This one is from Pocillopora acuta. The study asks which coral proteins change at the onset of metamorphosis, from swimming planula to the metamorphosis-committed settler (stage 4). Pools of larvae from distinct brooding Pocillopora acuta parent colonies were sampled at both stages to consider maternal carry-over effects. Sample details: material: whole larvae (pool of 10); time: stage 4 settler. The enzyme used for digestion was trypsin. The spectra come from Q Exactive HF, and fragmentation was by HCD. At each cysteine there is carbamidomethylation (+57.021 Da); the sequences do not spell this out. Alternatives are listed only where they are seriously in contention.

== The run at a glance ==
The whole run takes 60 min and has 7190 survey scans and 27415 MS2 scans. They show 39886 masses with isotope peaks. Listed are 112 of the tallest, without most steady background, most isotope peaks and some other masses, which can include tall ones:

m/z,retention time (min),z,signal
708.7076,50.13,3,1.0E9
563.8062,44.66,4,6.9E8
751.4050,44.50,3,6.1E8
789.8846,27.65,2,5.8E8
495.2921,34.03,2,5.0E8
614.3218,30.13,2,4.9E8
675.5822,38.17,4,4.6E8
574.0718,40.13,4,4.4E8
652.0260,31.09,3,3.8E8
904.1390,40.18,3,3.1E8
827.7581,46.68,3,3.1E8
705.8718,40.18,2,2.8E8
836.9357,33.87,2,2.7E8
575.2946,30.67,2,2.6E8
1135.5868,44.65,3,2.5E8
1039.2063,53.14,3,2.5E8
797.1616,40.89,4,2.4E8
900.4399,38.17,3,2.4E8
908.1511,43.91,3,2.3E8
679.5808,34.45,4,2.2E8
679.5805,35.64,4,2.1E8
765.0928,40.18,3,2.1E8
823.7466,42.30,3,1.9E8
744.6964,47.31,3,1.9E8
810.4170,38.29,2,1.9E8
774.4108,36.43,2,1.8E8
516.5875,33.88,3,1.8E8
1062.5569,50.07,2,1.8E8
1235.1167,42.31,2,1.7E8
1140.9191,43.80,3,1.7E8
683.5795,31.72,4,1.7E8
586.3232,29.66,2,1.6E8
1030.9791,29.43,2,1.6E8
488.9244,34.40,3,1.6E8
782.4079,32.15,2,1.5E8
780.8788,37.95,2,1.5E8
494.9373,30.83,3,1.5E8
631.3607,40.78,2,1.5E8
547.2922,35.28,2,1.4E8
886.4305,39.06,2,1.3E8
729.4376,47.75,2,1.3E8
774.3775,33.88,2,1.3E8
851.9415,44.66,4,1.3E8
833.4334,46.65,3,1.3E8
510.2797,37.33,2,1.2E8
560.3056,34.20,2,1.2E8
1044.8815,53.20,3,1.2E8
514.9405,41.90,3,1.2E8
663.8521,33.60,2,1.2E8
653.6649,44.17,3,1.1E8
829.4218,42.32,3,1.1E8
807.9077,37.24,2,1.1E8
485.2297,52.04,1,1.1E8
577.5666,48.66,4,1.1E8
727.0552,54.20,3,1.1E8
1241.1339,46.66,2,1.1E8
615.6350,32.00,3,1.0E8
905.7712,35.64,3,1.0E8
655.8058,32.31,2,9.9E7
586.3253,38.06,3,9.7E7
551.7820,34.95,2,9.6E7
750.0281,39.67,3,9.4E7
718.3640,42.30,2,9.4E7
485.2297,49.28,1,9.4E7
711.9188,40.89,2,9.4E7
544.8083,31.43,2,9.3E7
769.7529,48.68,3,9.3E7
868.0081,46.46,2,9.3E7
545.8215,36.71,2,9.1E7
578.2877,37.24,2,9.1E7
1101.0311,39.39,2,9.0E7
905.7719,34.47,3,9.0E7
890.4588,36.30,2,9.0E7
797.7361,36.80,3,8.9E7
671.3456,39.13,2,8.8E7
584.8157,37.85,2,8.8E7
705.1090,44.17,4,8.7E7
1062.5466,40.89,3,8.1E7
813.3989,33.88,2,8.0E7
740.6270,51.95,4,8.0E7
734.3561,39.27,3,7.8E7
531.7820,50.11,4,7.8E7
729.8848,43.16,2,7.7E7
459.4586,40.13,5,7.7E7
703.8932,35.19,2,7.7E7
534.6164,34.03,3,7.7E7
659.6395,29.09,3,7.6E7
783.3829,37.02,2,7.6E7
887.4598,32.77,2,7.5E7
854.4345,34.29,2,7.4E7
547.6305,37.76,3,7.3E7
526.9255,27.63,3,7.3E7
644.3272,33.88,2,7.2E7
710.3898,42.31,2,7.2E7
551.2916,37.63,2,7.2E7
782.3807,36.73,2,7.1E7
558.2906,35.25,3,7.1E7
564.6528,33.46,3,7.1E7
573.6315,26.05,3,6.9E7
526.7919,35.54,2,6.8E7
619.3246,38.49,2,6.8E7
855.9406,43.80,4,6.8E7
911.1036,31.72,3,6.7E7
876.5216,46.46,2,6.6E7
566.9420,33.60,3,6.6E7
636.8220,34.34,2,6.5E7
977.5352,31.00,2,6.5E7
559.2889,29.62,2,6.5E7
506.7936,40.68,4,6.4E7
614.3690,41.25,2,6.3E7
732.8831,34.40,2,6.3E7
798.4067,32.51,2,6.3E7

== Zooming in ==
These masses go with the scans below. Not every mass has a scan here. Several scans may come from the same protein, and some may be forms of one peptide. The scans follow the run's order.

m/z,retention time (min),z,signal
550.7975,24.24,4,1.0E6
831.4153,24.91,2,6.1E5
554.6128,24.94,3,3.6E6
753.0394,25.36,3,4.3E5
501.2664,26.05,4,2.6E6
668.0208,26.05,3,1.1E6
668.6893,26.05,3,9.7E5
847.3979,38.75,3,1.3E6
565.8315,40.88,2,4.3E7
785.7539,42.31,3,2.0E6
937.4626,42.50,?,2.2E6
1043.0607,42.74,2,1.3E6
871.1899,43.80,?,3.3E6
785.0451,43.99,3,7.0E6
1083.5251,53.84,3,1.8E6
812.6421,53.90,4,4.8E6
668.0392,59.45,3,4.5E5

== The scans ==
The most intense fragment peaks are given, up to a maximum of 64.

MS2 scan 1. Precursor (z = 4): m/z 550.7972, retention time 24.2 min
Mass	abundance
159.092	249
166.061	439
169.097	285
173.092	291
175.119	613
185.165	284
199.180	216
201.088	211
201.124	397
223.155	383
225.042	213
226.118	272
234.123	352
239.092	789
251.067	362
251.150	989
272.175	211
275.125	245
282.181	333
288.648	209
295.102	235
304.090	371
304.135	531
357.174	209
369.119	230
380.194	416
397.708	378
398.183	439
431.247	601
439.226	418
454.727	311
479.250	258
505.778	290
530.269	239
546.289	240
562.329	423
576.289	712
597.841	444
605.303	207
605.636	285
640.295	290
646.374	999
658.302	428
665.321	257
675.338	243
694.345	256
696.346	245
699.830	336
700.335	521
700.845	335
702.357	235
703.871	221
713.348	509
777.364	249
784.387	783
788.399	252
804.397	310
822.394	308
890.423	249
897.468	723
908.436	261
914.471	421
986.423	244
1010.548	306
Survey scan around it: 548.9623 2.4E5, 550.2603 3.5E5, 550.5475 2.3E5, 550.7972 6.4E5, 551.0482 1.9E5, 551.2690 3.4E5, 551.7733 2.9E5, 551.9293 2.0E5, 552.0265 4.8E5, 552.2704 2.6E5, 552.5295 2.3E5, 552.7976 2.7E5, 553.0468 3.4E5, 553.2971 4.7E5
Rank 1: IHEVADKDPALLIAHHYTR as its M+1 isotope (0.99)
Protein: heme oxygenase (biliverdin-producing) (pdam_00012665, A0A3M6U0X5, Pocillopora damicornis)
Peak identities:
- 175.12: y1
- 439.23: y3
- 576.29: y4
- 288.65: y4²⁺
- 713.35: y5
- 357.17: y5²⁺
- 784.39: y6
- 897.47: y7
- 1010.55: y8
- 505.78: y8²⁺
- 562.33: y9²⁺
- 597.84: y10²⁺
- 646.37: y11²⁺
- 431.25: y11³⁺
- 703.87: y12²⁺
- 251.15: b2
- 380.19: b3
- 665.32: b6
- 908.44: b8
- 454.73: b8²⁺
- 890.42: b8-H2O
- 530.27: b10-NH3²⁺
- 223.16: a2
- 546.29: precursor-NH3⁴⁺
- 169.10: internal-PA
- 275.13: internal-HH
- 282.18: internal-PAL

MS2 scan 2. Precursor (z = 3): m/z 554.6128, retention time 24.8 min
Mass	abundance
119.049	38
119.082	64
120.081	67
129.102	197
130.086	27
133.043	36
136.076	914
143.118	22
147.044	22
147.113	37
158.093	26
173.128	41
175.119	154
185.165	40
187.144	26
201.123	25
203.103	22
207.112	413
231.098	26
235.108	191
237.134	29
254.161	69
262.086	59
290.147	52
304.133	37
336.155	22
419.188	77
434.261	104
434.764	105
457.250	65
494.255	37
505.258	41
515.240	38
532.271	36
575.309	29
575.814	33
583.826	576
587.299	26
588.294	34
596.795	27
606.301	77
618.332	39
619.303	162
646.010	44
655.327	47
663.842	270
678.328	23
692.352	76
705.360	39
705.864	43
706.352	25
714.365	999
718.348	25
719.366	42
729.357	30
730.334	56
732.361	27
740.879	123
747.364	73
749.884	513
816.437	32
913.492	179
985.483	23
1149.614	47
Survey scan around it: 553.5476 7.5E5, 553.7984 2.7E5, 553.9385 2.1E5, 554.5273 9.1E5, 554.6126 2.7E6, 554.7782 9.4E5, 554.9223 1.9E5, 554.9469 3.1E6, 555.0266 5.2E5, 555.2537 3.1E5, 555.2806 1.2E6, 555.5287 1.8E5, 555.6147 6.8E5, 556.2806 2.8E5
Rank 1: YATCPRPPLTCGLR (0.99)
Protein: Galaxin-like repeats domain-containing protein (PMEA_00003661, A0AAU9WD01, Pocillopora meandrina)
Peak identities:
- 175.12: y1
- 505.26: y4
- 606.30: y5
- 816.44: y7
- 913.49: y8
- 457.25: y8²⁺
- 583.83: y10²⁺
- 663.84: y11²⁺
- 714.37: y12²⁺
- 749.88: y13²⁺
- 235.11: b2
- 336.16: b3
- 158.09: y1-NH3
- 588.29: y5-H2O
- 1149.61: y10-NH3
- 575.31: y10-NH3²⁺
- 655.33: y11-NH3²⁺
- 705.36: y12-H2O²⁺
- 740.88: y13-H2O²⁺
- 207.11: a2
- 254.16: internal-PR
- 262.09: internal-TC
- 515.24: internal-TCPR
- 133.04: imm(C(cam))
- 136.08: imm(Y)
- 575.81: y10-NH3²⁺ M+1
- 705.86: y12-H2O²⁺ M+1

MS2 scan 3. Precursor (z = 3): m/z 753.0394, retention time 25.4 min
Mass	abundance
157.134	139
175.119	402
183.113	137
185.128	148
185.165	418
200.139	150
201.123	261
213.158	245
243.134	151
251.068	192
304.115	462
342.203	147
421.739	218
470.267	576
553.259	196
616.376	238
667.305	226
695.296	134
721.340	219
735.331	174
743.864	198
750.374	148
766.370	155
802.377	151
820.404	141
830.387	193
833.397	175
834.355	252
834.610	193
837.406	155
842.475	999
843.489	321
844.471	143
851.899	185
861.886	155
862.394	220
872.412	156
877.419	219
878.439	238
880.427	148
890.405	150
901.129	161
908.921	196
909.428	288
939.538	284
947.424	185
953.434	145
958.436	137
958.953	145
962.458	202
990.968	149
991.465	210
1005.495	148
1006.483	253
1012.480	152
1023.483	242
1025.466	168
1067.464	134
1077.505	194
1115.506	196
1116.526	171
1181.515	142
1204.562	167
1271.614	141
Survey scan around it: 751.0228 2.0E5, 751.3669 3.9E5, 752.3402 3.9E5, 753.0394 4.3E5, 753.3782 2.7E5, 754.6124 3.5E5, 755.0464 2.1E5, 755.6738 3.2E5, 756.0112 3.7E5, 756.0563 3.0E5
Rank 1: VIEVNGM(+15.99)NIENMSHGDVVKR (0.75) / VIEVNGMNIENM(+15.99)SHGDVVKR (0.15)
Protein: PDZ domain-containing protein (pdam_00017971, A0A3M6UY82, Pocillopora damicornis)
Peak identities for the first candidate:
- 175.12: y1
- 616.38: y5
- 1271.61: y11
- 851.90: y15²⁺
- 908.92: y16²⁺
- 213.16: b2
- 342.20: b3
- 185.17: a2
- 909.43: y16²⁺ M+1

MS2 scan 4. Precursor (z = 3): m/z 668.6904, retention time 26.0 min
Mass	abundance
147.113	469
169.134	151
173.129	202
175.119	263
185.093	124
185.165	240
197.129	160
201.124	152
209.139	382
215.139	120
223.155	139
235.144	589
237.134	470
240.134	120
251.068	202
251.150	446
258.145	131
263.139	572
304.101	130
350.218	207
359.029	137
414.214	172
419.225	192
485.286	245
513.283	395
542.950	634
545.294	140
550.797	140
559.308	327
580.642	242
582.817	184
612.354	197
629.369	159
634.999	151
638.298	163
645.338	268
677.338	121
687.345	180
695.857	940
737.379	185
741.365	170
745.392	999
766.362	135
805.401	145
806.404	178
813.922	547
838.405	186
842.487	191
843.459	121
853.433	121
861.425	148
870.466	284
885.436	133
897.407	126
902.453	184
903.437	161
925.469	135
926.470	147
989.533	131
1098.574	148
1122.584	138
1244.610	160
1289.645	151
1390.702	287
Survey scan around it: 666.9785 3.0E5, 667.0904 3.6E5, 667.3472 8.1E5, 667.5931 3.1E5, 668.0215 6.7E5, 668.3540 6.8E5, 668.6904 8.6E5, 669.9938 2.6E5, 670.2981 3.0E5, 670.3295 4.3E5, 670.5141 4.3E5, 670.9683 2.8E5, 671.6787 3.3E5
Rank 1: VYLHVTGDQFGRPISGQK as its M+2 isotope (0.99)
Protein: MIR domain-containing protein (pdam_00018349, A0A3M6ULA0, Pocillopora damicornis)
Peak identities:
- 147.11: y1
- 419.23: y4
- 629.37: y6
- 842.49: y8
- 559.31: y10²⁺
- 1289.65: y12
- 645.34: y12²⁺
- 1390.70: y13
- 695.86: y13²⁺
- 745.39: y14²⁺
- 813.92: y15²⁺
- 542.95: y15³⁺
- 870.47: y16²⁺
- 580.64: y16³⁺
- 635.00: y17³⁺
- 263.14: b2
- 513.28: b4
- 612.35: b5
- 885.44: b8
- 687.35: b12²⁺
- 258.15: y2-NH3
- 550.80: y10-NH3²⁺
- 805.40: y15-NH3²⁺
- 235.14: a2
- 485.29: a4
- 173.13: internal-VT-CO
- 201.12: internal-VT
- 209.14: internal-HV-CO
- 223.16: internal-LH-CO
- 237.13: internal-HV
- 251.15: internal-LH
- 350.22: internal-LHV
- 414.21: internal-YLH

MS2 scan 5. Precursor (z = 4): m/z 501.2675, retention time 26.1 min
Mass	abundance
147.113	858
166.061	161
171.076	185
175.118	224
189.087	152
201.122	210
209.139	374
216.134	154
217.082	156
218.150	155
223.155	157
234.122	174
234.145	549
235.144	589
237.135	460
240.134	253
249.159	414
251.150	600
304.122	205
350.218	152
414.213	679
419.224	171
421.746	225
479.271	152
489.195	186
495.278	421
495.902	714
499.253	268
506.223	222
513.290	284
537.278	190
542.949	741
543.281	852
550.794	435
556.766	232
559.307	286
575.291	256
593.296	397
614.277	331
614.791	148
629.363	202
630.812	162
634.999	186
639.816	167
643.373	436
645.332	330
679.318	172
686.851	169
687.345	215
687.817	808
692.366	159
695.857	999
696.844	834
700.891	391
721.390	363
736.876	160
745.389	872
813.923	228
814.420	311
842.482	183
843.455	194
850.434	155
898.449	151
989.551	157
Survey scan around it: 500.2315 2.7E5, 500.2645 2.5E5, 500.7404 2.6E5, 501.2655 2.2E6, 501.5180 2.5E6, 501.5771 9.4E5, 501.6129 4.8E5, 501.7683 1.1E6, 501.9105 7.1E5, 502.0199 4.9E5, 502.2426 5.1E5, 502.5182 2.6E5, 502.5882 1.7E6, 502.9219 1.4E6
Rank 1: VYLHVTGDQFGRPISGQK (0.99)
Protein: MIR domain-containing protein (pdam_00018349, A0A3M6ULA0, Pocillopora damicornis)
Peak identities:
- 147.11: y1
- 419.22: y4
- 629.36: y6
- 842.48: y8
- 421.75: y8²⁺
- 989.55: y9
- 495.28: y9²⁺
- 559.31: y10²⁺
- 645.33: y12²⁺
- 695.86: y13²⁺
- 745.39: y14²⁺
- 813.92: y15²⁺
- 542.95: y15³⁺
- 635.00: y17³⁺
- 687.35: b12²⁺
- 550.79: y10-NH3²⁺
- 686.85: y13-H2O²⁺
- 736.88: y14-NH3²⁺
- 235.14: a2
- 350.22: internal-LHV
- 414.21: internal-YLH
- 543.28: y15³⁺ M+1
- 814.42: y15²⁺ M+1

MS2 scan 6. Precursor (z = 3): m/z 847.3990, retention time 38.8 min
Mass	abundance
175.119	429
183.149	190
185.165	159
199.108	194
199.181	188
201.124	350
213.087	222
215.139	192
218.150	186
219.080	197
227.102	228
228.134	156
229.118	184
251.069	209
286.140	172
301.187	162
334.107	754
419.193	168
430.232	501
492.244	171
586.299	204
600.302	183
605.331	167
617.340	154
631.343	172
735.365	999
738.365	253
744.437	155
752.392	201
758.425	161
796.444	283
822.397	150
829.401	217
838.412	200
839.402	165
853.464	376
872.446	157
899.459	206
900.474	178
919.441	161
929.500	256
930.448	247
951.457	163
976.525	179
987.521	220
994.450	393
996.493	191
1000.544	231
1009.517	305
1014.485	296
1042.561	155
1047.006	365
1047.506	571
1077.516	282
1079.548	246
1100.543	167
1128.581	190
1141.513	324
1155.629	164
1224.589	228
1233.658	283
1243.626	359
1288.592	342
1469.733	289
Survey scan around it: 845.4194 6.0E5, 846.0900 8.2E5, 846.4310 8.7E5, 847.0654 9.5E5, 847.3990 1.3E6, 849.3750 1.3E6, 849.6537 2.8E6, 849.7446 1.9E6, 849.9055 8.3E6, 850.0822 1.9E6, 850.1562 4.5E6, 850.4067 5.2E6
Rank 1: AM(+15.99)DLPSTGEGVHFYVFDNIPDAK as its M+1 isotope (0.70)
Protein: heme oxygenase (biliverdin-producing) (pdam_00012665, A0A3M6U0X5, Pocillopora damicornis), if the peptide is right
Peak identities:
- 218.15: y2
- 430.23: y4
- 919.44: y8
- 1047.01: y19²⁺
- 219.08: b2
- 334.11: b3
- 201.12: y2-NH3
- 1047.51: y19²⁺ M+1

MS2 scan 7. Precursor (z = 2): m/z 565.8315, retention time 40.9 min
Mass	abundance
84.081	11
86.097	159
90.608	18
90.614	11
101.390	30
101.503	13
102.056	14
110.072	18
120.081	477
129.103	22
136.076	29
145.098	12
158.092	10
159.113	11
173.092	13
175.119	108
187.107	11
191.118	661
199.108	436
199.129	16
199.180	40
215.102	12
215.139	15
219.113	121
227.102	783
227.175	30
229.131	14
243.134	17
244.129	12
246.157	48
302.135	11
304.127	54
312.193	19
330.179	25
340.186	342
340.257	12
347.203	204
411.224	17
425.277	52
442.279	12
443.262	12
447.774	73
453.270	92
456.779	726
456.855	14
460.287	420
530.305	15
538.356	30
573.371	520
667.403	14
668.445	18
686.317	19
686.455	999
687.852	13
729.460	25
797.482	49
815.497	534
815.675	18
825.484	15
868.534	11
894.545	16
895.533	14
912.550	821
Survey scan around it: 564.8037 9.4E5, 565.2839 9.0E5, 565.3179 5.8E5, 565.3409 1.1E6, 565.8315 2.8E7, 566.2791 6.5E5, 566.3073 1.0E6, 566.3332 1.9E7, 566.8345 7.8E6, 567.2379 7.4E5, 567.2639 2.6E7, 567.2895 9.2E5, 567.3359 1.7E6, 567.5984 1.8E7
Rank 1: AFPELLLTAR (0.99)
Protein: Uncharacterized protein (pdam_00013997, A0A3M6TIC3, Pocillopora damicornis)
Peak identities:
- 175.12: y1
- 246.16: y2
- 347.20: y3
- 460.29: y4
- 573.37: y5
- 686.46: y6
- 815.50: y7
- 912.55: y8
- 456.78: y8²⁺
- 219.11: b2
- 158.09: y1-NH3
- 229.13: y2-NH3
- 330.18: y3-NH3
- 442.28: y4-H2O
- 443.26: y4-NH3
- 668.45: y6-H2O
- 797.48: y7-H2O
- 894.55: y8-H2O
- 447.77: y8-H2O²⁺
- 191.12: a2
- 145.10: internal-TA-CO
- 173.09: internal-TA
- 199.11: internal-PE-CO
- 199.18: internal-LL-CO
- 215.14: internal-LT
- 227.10: internal-PE
- 227.18: internal-LL
- 243.13: internal-EL
- 340.19: internal-PEL
- 340.26: internal-LLL
- 453.27: internal-PELL
- 667.40: internal-PELLLT
- 86.10: imm(L/I)
- 102.06: imm(E)
- 120.08: imm(F)

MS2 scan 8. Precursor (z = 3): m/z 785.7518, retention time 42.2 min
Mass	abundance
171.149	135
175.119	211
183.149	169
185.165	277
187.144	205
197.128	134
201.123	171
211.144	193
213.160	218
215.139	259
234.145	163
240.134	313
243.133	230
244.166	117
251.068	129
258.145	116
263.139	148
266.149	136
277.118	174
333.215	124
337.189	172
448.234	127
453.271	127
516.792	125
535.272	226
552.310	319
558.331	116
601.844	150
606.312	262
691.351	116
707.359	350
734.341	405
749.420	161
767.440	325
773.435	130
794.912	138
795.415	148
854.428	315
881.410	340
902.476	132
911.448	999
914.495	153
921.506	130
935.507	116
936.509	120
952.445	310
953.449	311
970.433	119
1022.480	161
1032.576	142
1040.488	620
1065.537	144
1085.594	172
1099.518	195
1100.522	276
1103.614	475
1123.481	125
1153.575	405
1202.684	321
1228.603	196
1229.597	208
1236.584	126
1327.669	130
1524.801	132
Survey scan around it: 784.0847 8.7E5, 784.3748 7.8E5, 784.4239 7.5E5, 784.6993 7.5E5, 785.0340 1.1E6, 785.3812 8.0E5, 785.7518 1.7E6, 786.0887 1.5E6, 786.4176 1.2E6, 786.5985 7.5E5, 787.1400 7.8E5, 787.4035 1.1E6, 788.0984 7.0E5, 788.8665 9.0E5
Rank 1: EGKPLIEPPAAVLEGFTASDVSK (0.95)
Protein: heme oxygenase (biliverdin-producing) (pdam_00012665, A0A3M6U0X5, Pocillopora damicornis)
Peak identities:
- 234.15: y2
- 333.22: y3
- 535.27: y5
- 606.31: y6
- 707.36: y7
- 854.43: y8
- 911.45: y9
- 1040.49: y10
- 1153.58: y11
- 794.91: y16²⁺
- 1032.58: b10
- 516.79: b10²⁺
- 1103.61: b11
- 552.31: b11²⁺
- 1202.68: b12
- 601.84: b12²⁺
- 1022.48: y10-H2O
- 749.42: b7-H2O
- 1085.59: b11-H2O
- 902.48: b18-NH3²⁺
- 183.15: internal-PL-CO
- 185.17: internal-VL-CO
- 211.14: internal-PL
- 213.16: internal-VL
- 215.14: internal-IE-CO
- 240.13: internal-PAA
- 243.13: internal-IE
- 266.15: internal-PPA
- 337.19: internal-PPAA
- 453.27: internal-PLIE
- 795.42: y16²⁺ M+1

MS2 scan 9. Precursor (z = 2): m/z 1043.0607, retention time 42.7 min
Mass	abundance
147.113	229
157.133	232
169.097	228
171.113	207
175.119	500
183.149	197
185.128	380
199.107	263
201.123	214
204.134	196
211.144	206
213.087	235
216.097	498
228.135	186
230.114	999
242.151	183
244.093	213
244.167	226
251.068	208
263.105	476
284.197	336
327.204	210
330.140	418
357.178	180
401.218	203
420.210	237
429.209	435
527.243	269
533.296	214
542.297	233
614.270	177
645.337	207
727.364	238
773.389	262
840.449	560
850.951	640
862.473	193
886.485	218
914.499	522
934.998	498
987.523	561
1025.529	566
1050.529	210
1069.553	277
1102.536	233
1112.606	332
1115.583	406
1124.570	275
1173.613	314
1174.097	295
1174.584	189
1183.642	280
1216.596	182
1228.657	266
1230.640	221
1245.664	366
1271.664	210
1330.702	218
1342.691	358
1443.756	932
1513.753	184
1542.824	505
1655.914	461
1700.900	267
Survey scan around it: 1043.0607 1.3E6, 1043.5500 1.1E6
Rank 1: SQNVLVTNLQTLQNNLER as its M+1 isotope (0.99)
Protein: Uncharacterized protein (pdam_00018239, A0A3M6URN4, Pocillopora damicornis)
Peak identities:
- 175.12: y1
- 645.34: y5
- 773.39: y6
- 886.49: y7
- 987.52: y8
- 1115.58: y9
- 1228.66: y10
- 1342.69: y11
- 1443.76: y12
- 1542.82: y13
- 1655.91: y14
- 935.00: y16²⁺
- 216.10: b2
- 330.14: b3
- 429.21: b4
- 542.30: b5
- 401.22: a4
- 327.20: internal-NVL
- 357.18: internal-NLE

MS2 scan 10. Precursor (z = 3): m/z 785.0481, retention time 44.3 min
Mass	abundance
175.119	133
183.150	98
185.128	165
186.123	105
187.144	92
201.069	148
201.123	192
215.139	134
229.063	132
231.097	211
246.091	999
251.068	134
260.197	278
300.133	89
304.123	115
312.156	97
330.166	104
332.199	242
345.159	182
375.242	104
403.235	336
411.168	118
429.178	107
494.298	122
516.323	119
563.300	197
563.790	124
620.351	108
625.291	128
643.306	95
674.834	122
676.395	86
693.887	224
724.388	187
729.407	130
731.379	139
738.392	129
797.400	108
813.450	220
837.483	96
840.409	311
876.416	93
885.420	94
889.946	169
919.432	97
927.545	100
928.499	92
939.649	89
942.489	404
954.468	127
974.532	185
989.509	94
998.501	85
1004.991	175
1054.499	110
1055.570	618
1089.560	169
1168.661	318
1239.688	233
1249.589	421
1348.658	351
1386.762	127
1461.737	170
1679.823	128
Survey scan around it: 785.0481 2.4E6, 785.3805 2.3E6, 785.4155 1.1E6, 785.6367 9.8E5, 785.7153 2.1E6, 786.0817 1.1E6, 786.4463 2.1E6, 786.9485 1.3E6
Rank 1: MNVTEVSMLVCDHITEAYLK (0.99)
Protein: PDZ domain-containing protein (pdam_00017971, A0A3M6UY82, Pocillopora damicornis)
Peak identities:
- 260.20: y2
- 494.30: y4
- 724.39: y6
- 837.48: y7
- 974.53: y8
- 1089.56: y9
- 1249.59: y10
- 625.29: y10²⁺
- 1348.66: y11
- 674.83: y11²⁺
- 1461.74: y12
- 731.38: y12²⁺
- 1679.82: y14
- 840.41: y14²⁺
- 889.95: y15²⁺
- 954.47: y16²⁺
- 1004.99: y17²⁺
- 246.09: b2
- 345.16: b3
- 229.06: b2-NH3
- 429.18: b4-NH3
- 187.14: internal-IT-CO
- 201.12: internal-VT
- 215.14: internal-IT
- 231.10: internal-TE
- 312.16: internal-VTE-H2O
- 330.17: internal-VTE

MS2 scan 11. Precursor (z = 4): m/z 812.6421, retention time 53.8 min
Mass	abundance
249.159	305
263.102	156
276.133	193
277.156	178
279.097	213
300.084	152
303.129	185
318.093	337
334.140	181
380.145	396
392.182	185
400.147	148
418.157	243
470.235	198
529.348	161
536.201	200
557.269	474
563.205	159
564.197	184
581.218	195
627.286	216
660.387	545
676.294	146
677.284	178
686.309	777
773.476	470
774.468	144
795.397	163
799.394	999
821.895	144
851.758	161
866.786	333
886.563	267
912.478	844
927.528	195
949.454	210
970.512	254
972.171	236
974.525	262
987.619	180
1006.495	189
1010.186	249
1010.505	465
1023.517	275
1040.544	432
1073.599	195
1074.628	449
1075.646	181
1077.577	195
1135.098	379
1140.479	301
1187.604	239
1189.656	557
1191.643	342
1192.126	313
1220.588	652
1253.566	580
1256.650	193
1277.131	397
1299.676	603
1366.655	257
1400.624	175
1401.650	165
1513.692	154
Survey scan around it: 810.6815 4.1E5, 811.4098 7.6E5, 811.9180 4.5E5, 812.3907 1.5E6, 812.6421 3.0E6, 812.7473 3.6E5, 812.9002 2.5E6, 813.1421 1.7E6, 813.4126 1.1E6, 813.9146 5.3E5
Rank 1: SNTDYIIGADSVLHESEDLFQLIESHEGK as its M+1 isotope (0.90)
Protein: PDZ GRASP-type domain-containing protein (pdam_00005297, A0A3M6TSH1, Pocillopora damicornis)
Peak identities:
- 470.24: y4
- 557.27: y5
- 686.31: y6
- 799.39: y7
- 912.48: y8
- 1040.54: y9
- 1187.60: y10
- 949.45: y16²⁺
- 1220.59: y22²⁺
- 1277.13: y23²⁺
- 851.76: y23³⁺
- 303.13: b3
- 418.16: b4
- 581.22: b5
- 1023.52: y9-NH3
- 400.15: b4-H2O
- 563.21: b5-H2O
- 564.20: b5-NH3
- 676.29: b6-H2O
- 677.28: b6-NH3
- 1513.69: b27-NH3²⁺
- 380.15: internal-TDY
- 392.18: internal-DYI

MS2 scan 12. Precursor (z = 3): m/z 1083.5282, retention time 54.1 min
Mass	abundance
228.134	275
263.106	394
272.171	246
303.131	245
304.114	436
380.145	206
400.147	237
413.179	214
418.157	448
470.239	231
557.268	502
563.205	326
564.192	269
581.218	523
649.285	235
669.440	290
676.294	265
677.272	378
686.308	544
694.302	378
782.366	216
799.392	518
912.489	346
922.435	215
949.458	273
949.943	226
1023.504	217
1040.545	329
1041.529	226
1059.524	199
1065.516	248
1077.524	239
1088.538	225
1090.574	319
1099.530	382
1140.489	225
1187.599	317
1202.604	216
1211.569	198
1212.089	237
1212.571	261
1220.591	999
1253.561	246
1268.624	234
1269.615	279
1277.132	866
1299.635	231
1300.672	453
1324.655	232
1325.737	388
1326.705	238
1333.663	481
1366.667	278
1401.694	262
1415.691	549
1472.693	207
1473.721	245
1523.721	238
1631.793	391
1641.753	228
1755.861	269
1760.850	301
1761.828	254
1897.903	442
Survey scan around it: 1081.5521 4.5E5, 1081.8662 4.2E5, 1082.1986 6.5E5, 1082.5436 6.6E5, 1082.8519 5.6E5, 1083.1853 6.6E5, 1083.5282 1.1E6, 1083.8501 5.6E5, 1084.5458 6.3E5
Rank 1: SNTDYIIGADSVLHESEDLFQLIESHEGK as its M+2 isotope (0.99)
Protein: PDZ GRASP-type domain-containing protein (pdam_00005297, A0A3M6TSH1, Pocillopora damicornis)
Peak identities:
- 470.24: y4
- 557.27: y5
- 686.31: y6
- 799.39: y7
- 912.49: y8
- 1040.55: y9
- 1187.60: y10
- 1300.67: y11
- 1415.69: y12
- 1631.79: y14
- 1760.85: y15
- 1897.90: y16
- 949.46: y16²⁺
- 1220.59: y22²⁺
- 1277.13: y23²⁺
- 1333.66: y24²⁺
- 1472.69: y26²⁺
- 303.13: b3
- 418.16: b4
- 581.22: b5
- 694.30: b6
- 782.37: y7-NH3
- 1023.50: y9-NH3
- 1211.57: y22-H2O²⁺
- 1212.09: y22-NH3²⁺
- 1268.62: y23-NH3²⁺
- 1324.66: y24-H2O²⁺
- 400.15: b4-H2O
- 563.21: b5-H2O
- 564.19: b5-NH3
- 676.29: b6-H2O
- 677.27: b6-NH3
- 380.15: internal-TDY

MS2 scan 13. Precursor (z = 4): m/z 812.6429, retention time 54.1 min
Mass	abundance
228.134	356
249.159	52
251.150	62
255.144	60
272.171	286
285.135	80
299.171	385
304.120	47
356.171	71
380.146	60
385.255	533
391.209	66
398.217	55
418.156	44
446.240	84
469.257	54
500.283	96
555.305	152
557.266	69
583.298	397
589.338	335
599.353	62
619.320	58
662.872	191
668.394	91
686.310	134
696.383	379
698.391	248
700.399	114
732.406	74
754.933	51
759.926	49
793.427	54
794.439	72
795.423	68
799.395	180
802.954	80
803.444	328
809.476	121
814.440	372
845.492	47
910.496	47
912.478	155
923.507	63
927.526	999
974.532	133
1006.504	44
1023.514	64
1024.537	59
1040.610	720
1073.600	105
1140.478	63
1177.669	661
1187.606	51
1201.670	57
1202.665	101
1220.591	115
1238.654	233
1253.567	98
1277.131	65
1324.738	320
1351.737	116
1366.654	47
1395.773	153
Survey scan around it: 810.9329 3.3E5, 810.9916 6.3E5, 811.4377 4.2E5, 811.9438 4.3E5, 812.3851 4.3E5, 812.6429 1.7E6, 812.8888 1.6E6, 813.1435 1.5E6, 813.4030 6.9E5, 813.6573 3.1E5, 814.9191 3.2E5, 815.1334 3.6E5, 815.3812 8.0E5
Rank 1: SNTDYIIGADSVLHESEDLFQLIESHEGK as its M+1 isotope (0.90)
Protein: PDZ GRASP-type domain-containing protein (pdam_00005297, A0A3M6TSH1, Pocillopora damicornis)
Peak identities:
- 557.27: y5
- 686.31: y6
- 799.40: y7
- 912.48: y8
- 1187.61: y10
- 1220.59: y22²⁺
- 1277.13: y23²⁺
- 418.16: b4
- 1023.51: y9-NH3

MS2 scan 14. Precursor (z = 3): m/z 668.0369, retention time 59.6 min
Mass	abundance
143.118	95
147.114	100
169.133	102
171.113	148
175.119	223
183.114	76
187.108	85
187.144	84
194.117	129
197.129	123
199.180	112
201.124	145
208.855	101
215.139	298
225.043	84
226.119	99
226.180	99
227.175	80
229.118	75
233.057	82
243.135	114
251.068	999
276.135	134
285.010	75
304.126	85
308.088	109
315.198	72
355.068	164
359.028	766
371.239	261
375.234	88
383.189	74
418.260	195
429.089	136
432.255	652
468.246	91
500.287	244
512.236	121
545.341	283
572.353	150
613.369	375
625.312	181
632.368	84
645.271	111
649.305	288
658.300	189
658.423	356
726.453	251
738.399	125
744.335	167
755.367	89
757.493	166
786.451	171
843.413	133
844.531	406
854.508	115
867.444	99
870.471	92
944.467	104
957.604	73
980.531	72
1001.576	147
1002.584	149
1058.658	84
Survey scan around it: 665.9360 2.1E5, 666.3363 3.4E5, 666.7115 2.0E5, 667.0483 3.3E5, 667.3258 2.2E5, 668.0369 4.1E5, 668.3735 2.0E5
Rank 1: VAEESEVVTTLSVILGISR (0.99)
Protein: Uncharacterized protein (pdam_00018239, A0A3M6URN4, Pocillopora damicornis)
Peak identities:
- 175.12: y1
- 375.23: y3
- 432.26: y4
- 545.34: y5
- 658.42: y6
- 757.49: y7
- 844.53: y8
- 957.60: y9
- 1058.66: y10
- 171.11: b2
- 645.27: b6
- 744.34: b7
- 843.41: b8
- 944.47: b9
- 143.12: a2

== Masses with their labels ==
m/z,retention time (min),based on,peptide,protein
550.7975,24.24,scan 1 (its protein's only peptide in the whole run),IHEVADKDPALLIAHHYTR as its M+1 isotope,heme oxygenase (biliverdin-producing) (A0A3M6U0X5) (rests on one peptide)
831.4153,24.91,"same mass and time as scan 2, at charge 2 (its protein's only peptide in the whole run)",YATCPRPPLTCGLR,Galaxin-like repeats domain-containing protein (A0AAU9WD01) (rests on one peptide)
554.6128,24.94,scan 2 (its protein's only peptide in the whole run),YATCPRPPLTCGLR,Galaxin-like repeats domain-containing protein (A0AAU9WD01) (rests on one peptide)
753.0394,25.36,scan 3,VIEVNGM(+15.99)NIENMSHGDVVKR (site uncertain),PDZ domain-containing protein (A0A3M6UY82)
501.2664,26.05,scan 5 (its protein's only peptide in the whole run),VYLHVTGDQFGRPISGQK,MIR domain-containing protein (A0A3M6ULA0) (rests on one peptide)
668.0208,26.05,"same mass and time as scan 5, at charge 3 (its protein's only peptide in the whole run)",VYLHVTGDQFGRPISGQK,MIR domain-containing protein (A0A3M6ULA0) (rests on one peptide)
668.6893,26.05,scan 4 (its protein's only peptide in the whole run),VYLHVTGDQFGRPISGQK as its M+2 isotope,MIR domain-containing protein (A0A3M6ULA0) (rests on one peptide)
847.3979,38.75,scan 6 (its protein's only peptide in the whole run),AM(+15.99)DLPSTGEGVHFYVFDNIPDAK as its M+1 isotope (uncertain),"heme oxygenase (biliverdin-producing) (A0A3M6U0X5), if the peptide is right (rests on one peptide)"
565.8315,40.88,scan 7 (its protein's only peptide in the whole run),AFPELLLTAR,Uncharacterized protein (A0A3M6TIC3) (rests on one peptide)
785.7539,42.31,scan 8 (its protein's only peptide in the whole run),EGKPLIEPPAAVLEGFTASDVSK,heme oxygenase (biliverdin-producing) (A0A3M6U0X5) (rests on one peptide)
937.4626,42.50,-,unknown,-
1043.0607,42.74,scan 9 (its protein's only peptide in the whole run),SQNVLVTNLQTLQNNLER as its M+1 isotope,Uncharacterized protein (A0A3M6URN4) (rests on one peptide)
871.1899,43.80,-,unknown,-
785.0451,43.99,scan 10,MNVTEVSMLVCDHITEAYLK,PDZ domain-containing protein (A0A3M6UY82)
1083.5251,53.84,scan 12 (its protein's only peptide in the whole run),SNTDYIIGADSVLHESEDLFQLIESHEGK as its M+2 isotope,PDZ GRASP-type domain-containing protein (A0A3M6TSH1) (rests on one peptide)
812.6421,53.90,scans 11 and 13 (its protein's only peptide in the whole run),SNTDYIIGADSVLHESEDLFQLIESHEGK as its M+1 isotope,PDZ GRASP-type domain-containing protein (A0A3M6TSH1) (rests on one peptide)
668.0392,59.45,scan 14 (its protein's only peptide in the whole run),VAEESEVVTTLSVILGISR,Uncharacterized protein (A0A3M6URN4) (rests on one peptide)

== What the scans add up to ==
- Scans 1 and 8: 2 peptides of heme oxygenase (biliverdin-producing) (pdam_00012665, A0A3M6U0X5, Pocillopora damicornis). These scans cover residues 148-170 and 552-570 of its 736 residues. Scan 6 may belong here too.
- Scans 3 and 10: 2 peptides of PDZ domain-containing protein (pdam_00017971, A0A3M6UY82, Pocillopora damicornis). These scans cover residues 61-80 and 83-102 of its 276 residues.
- Scans 9 and 14: 2 peptides of Uncharacterized protein (pdam_00018239, A0A3M6URN4, Pocillopora damicornis). These scans cover residues 15-33 and 746-763 of its 2415 residues.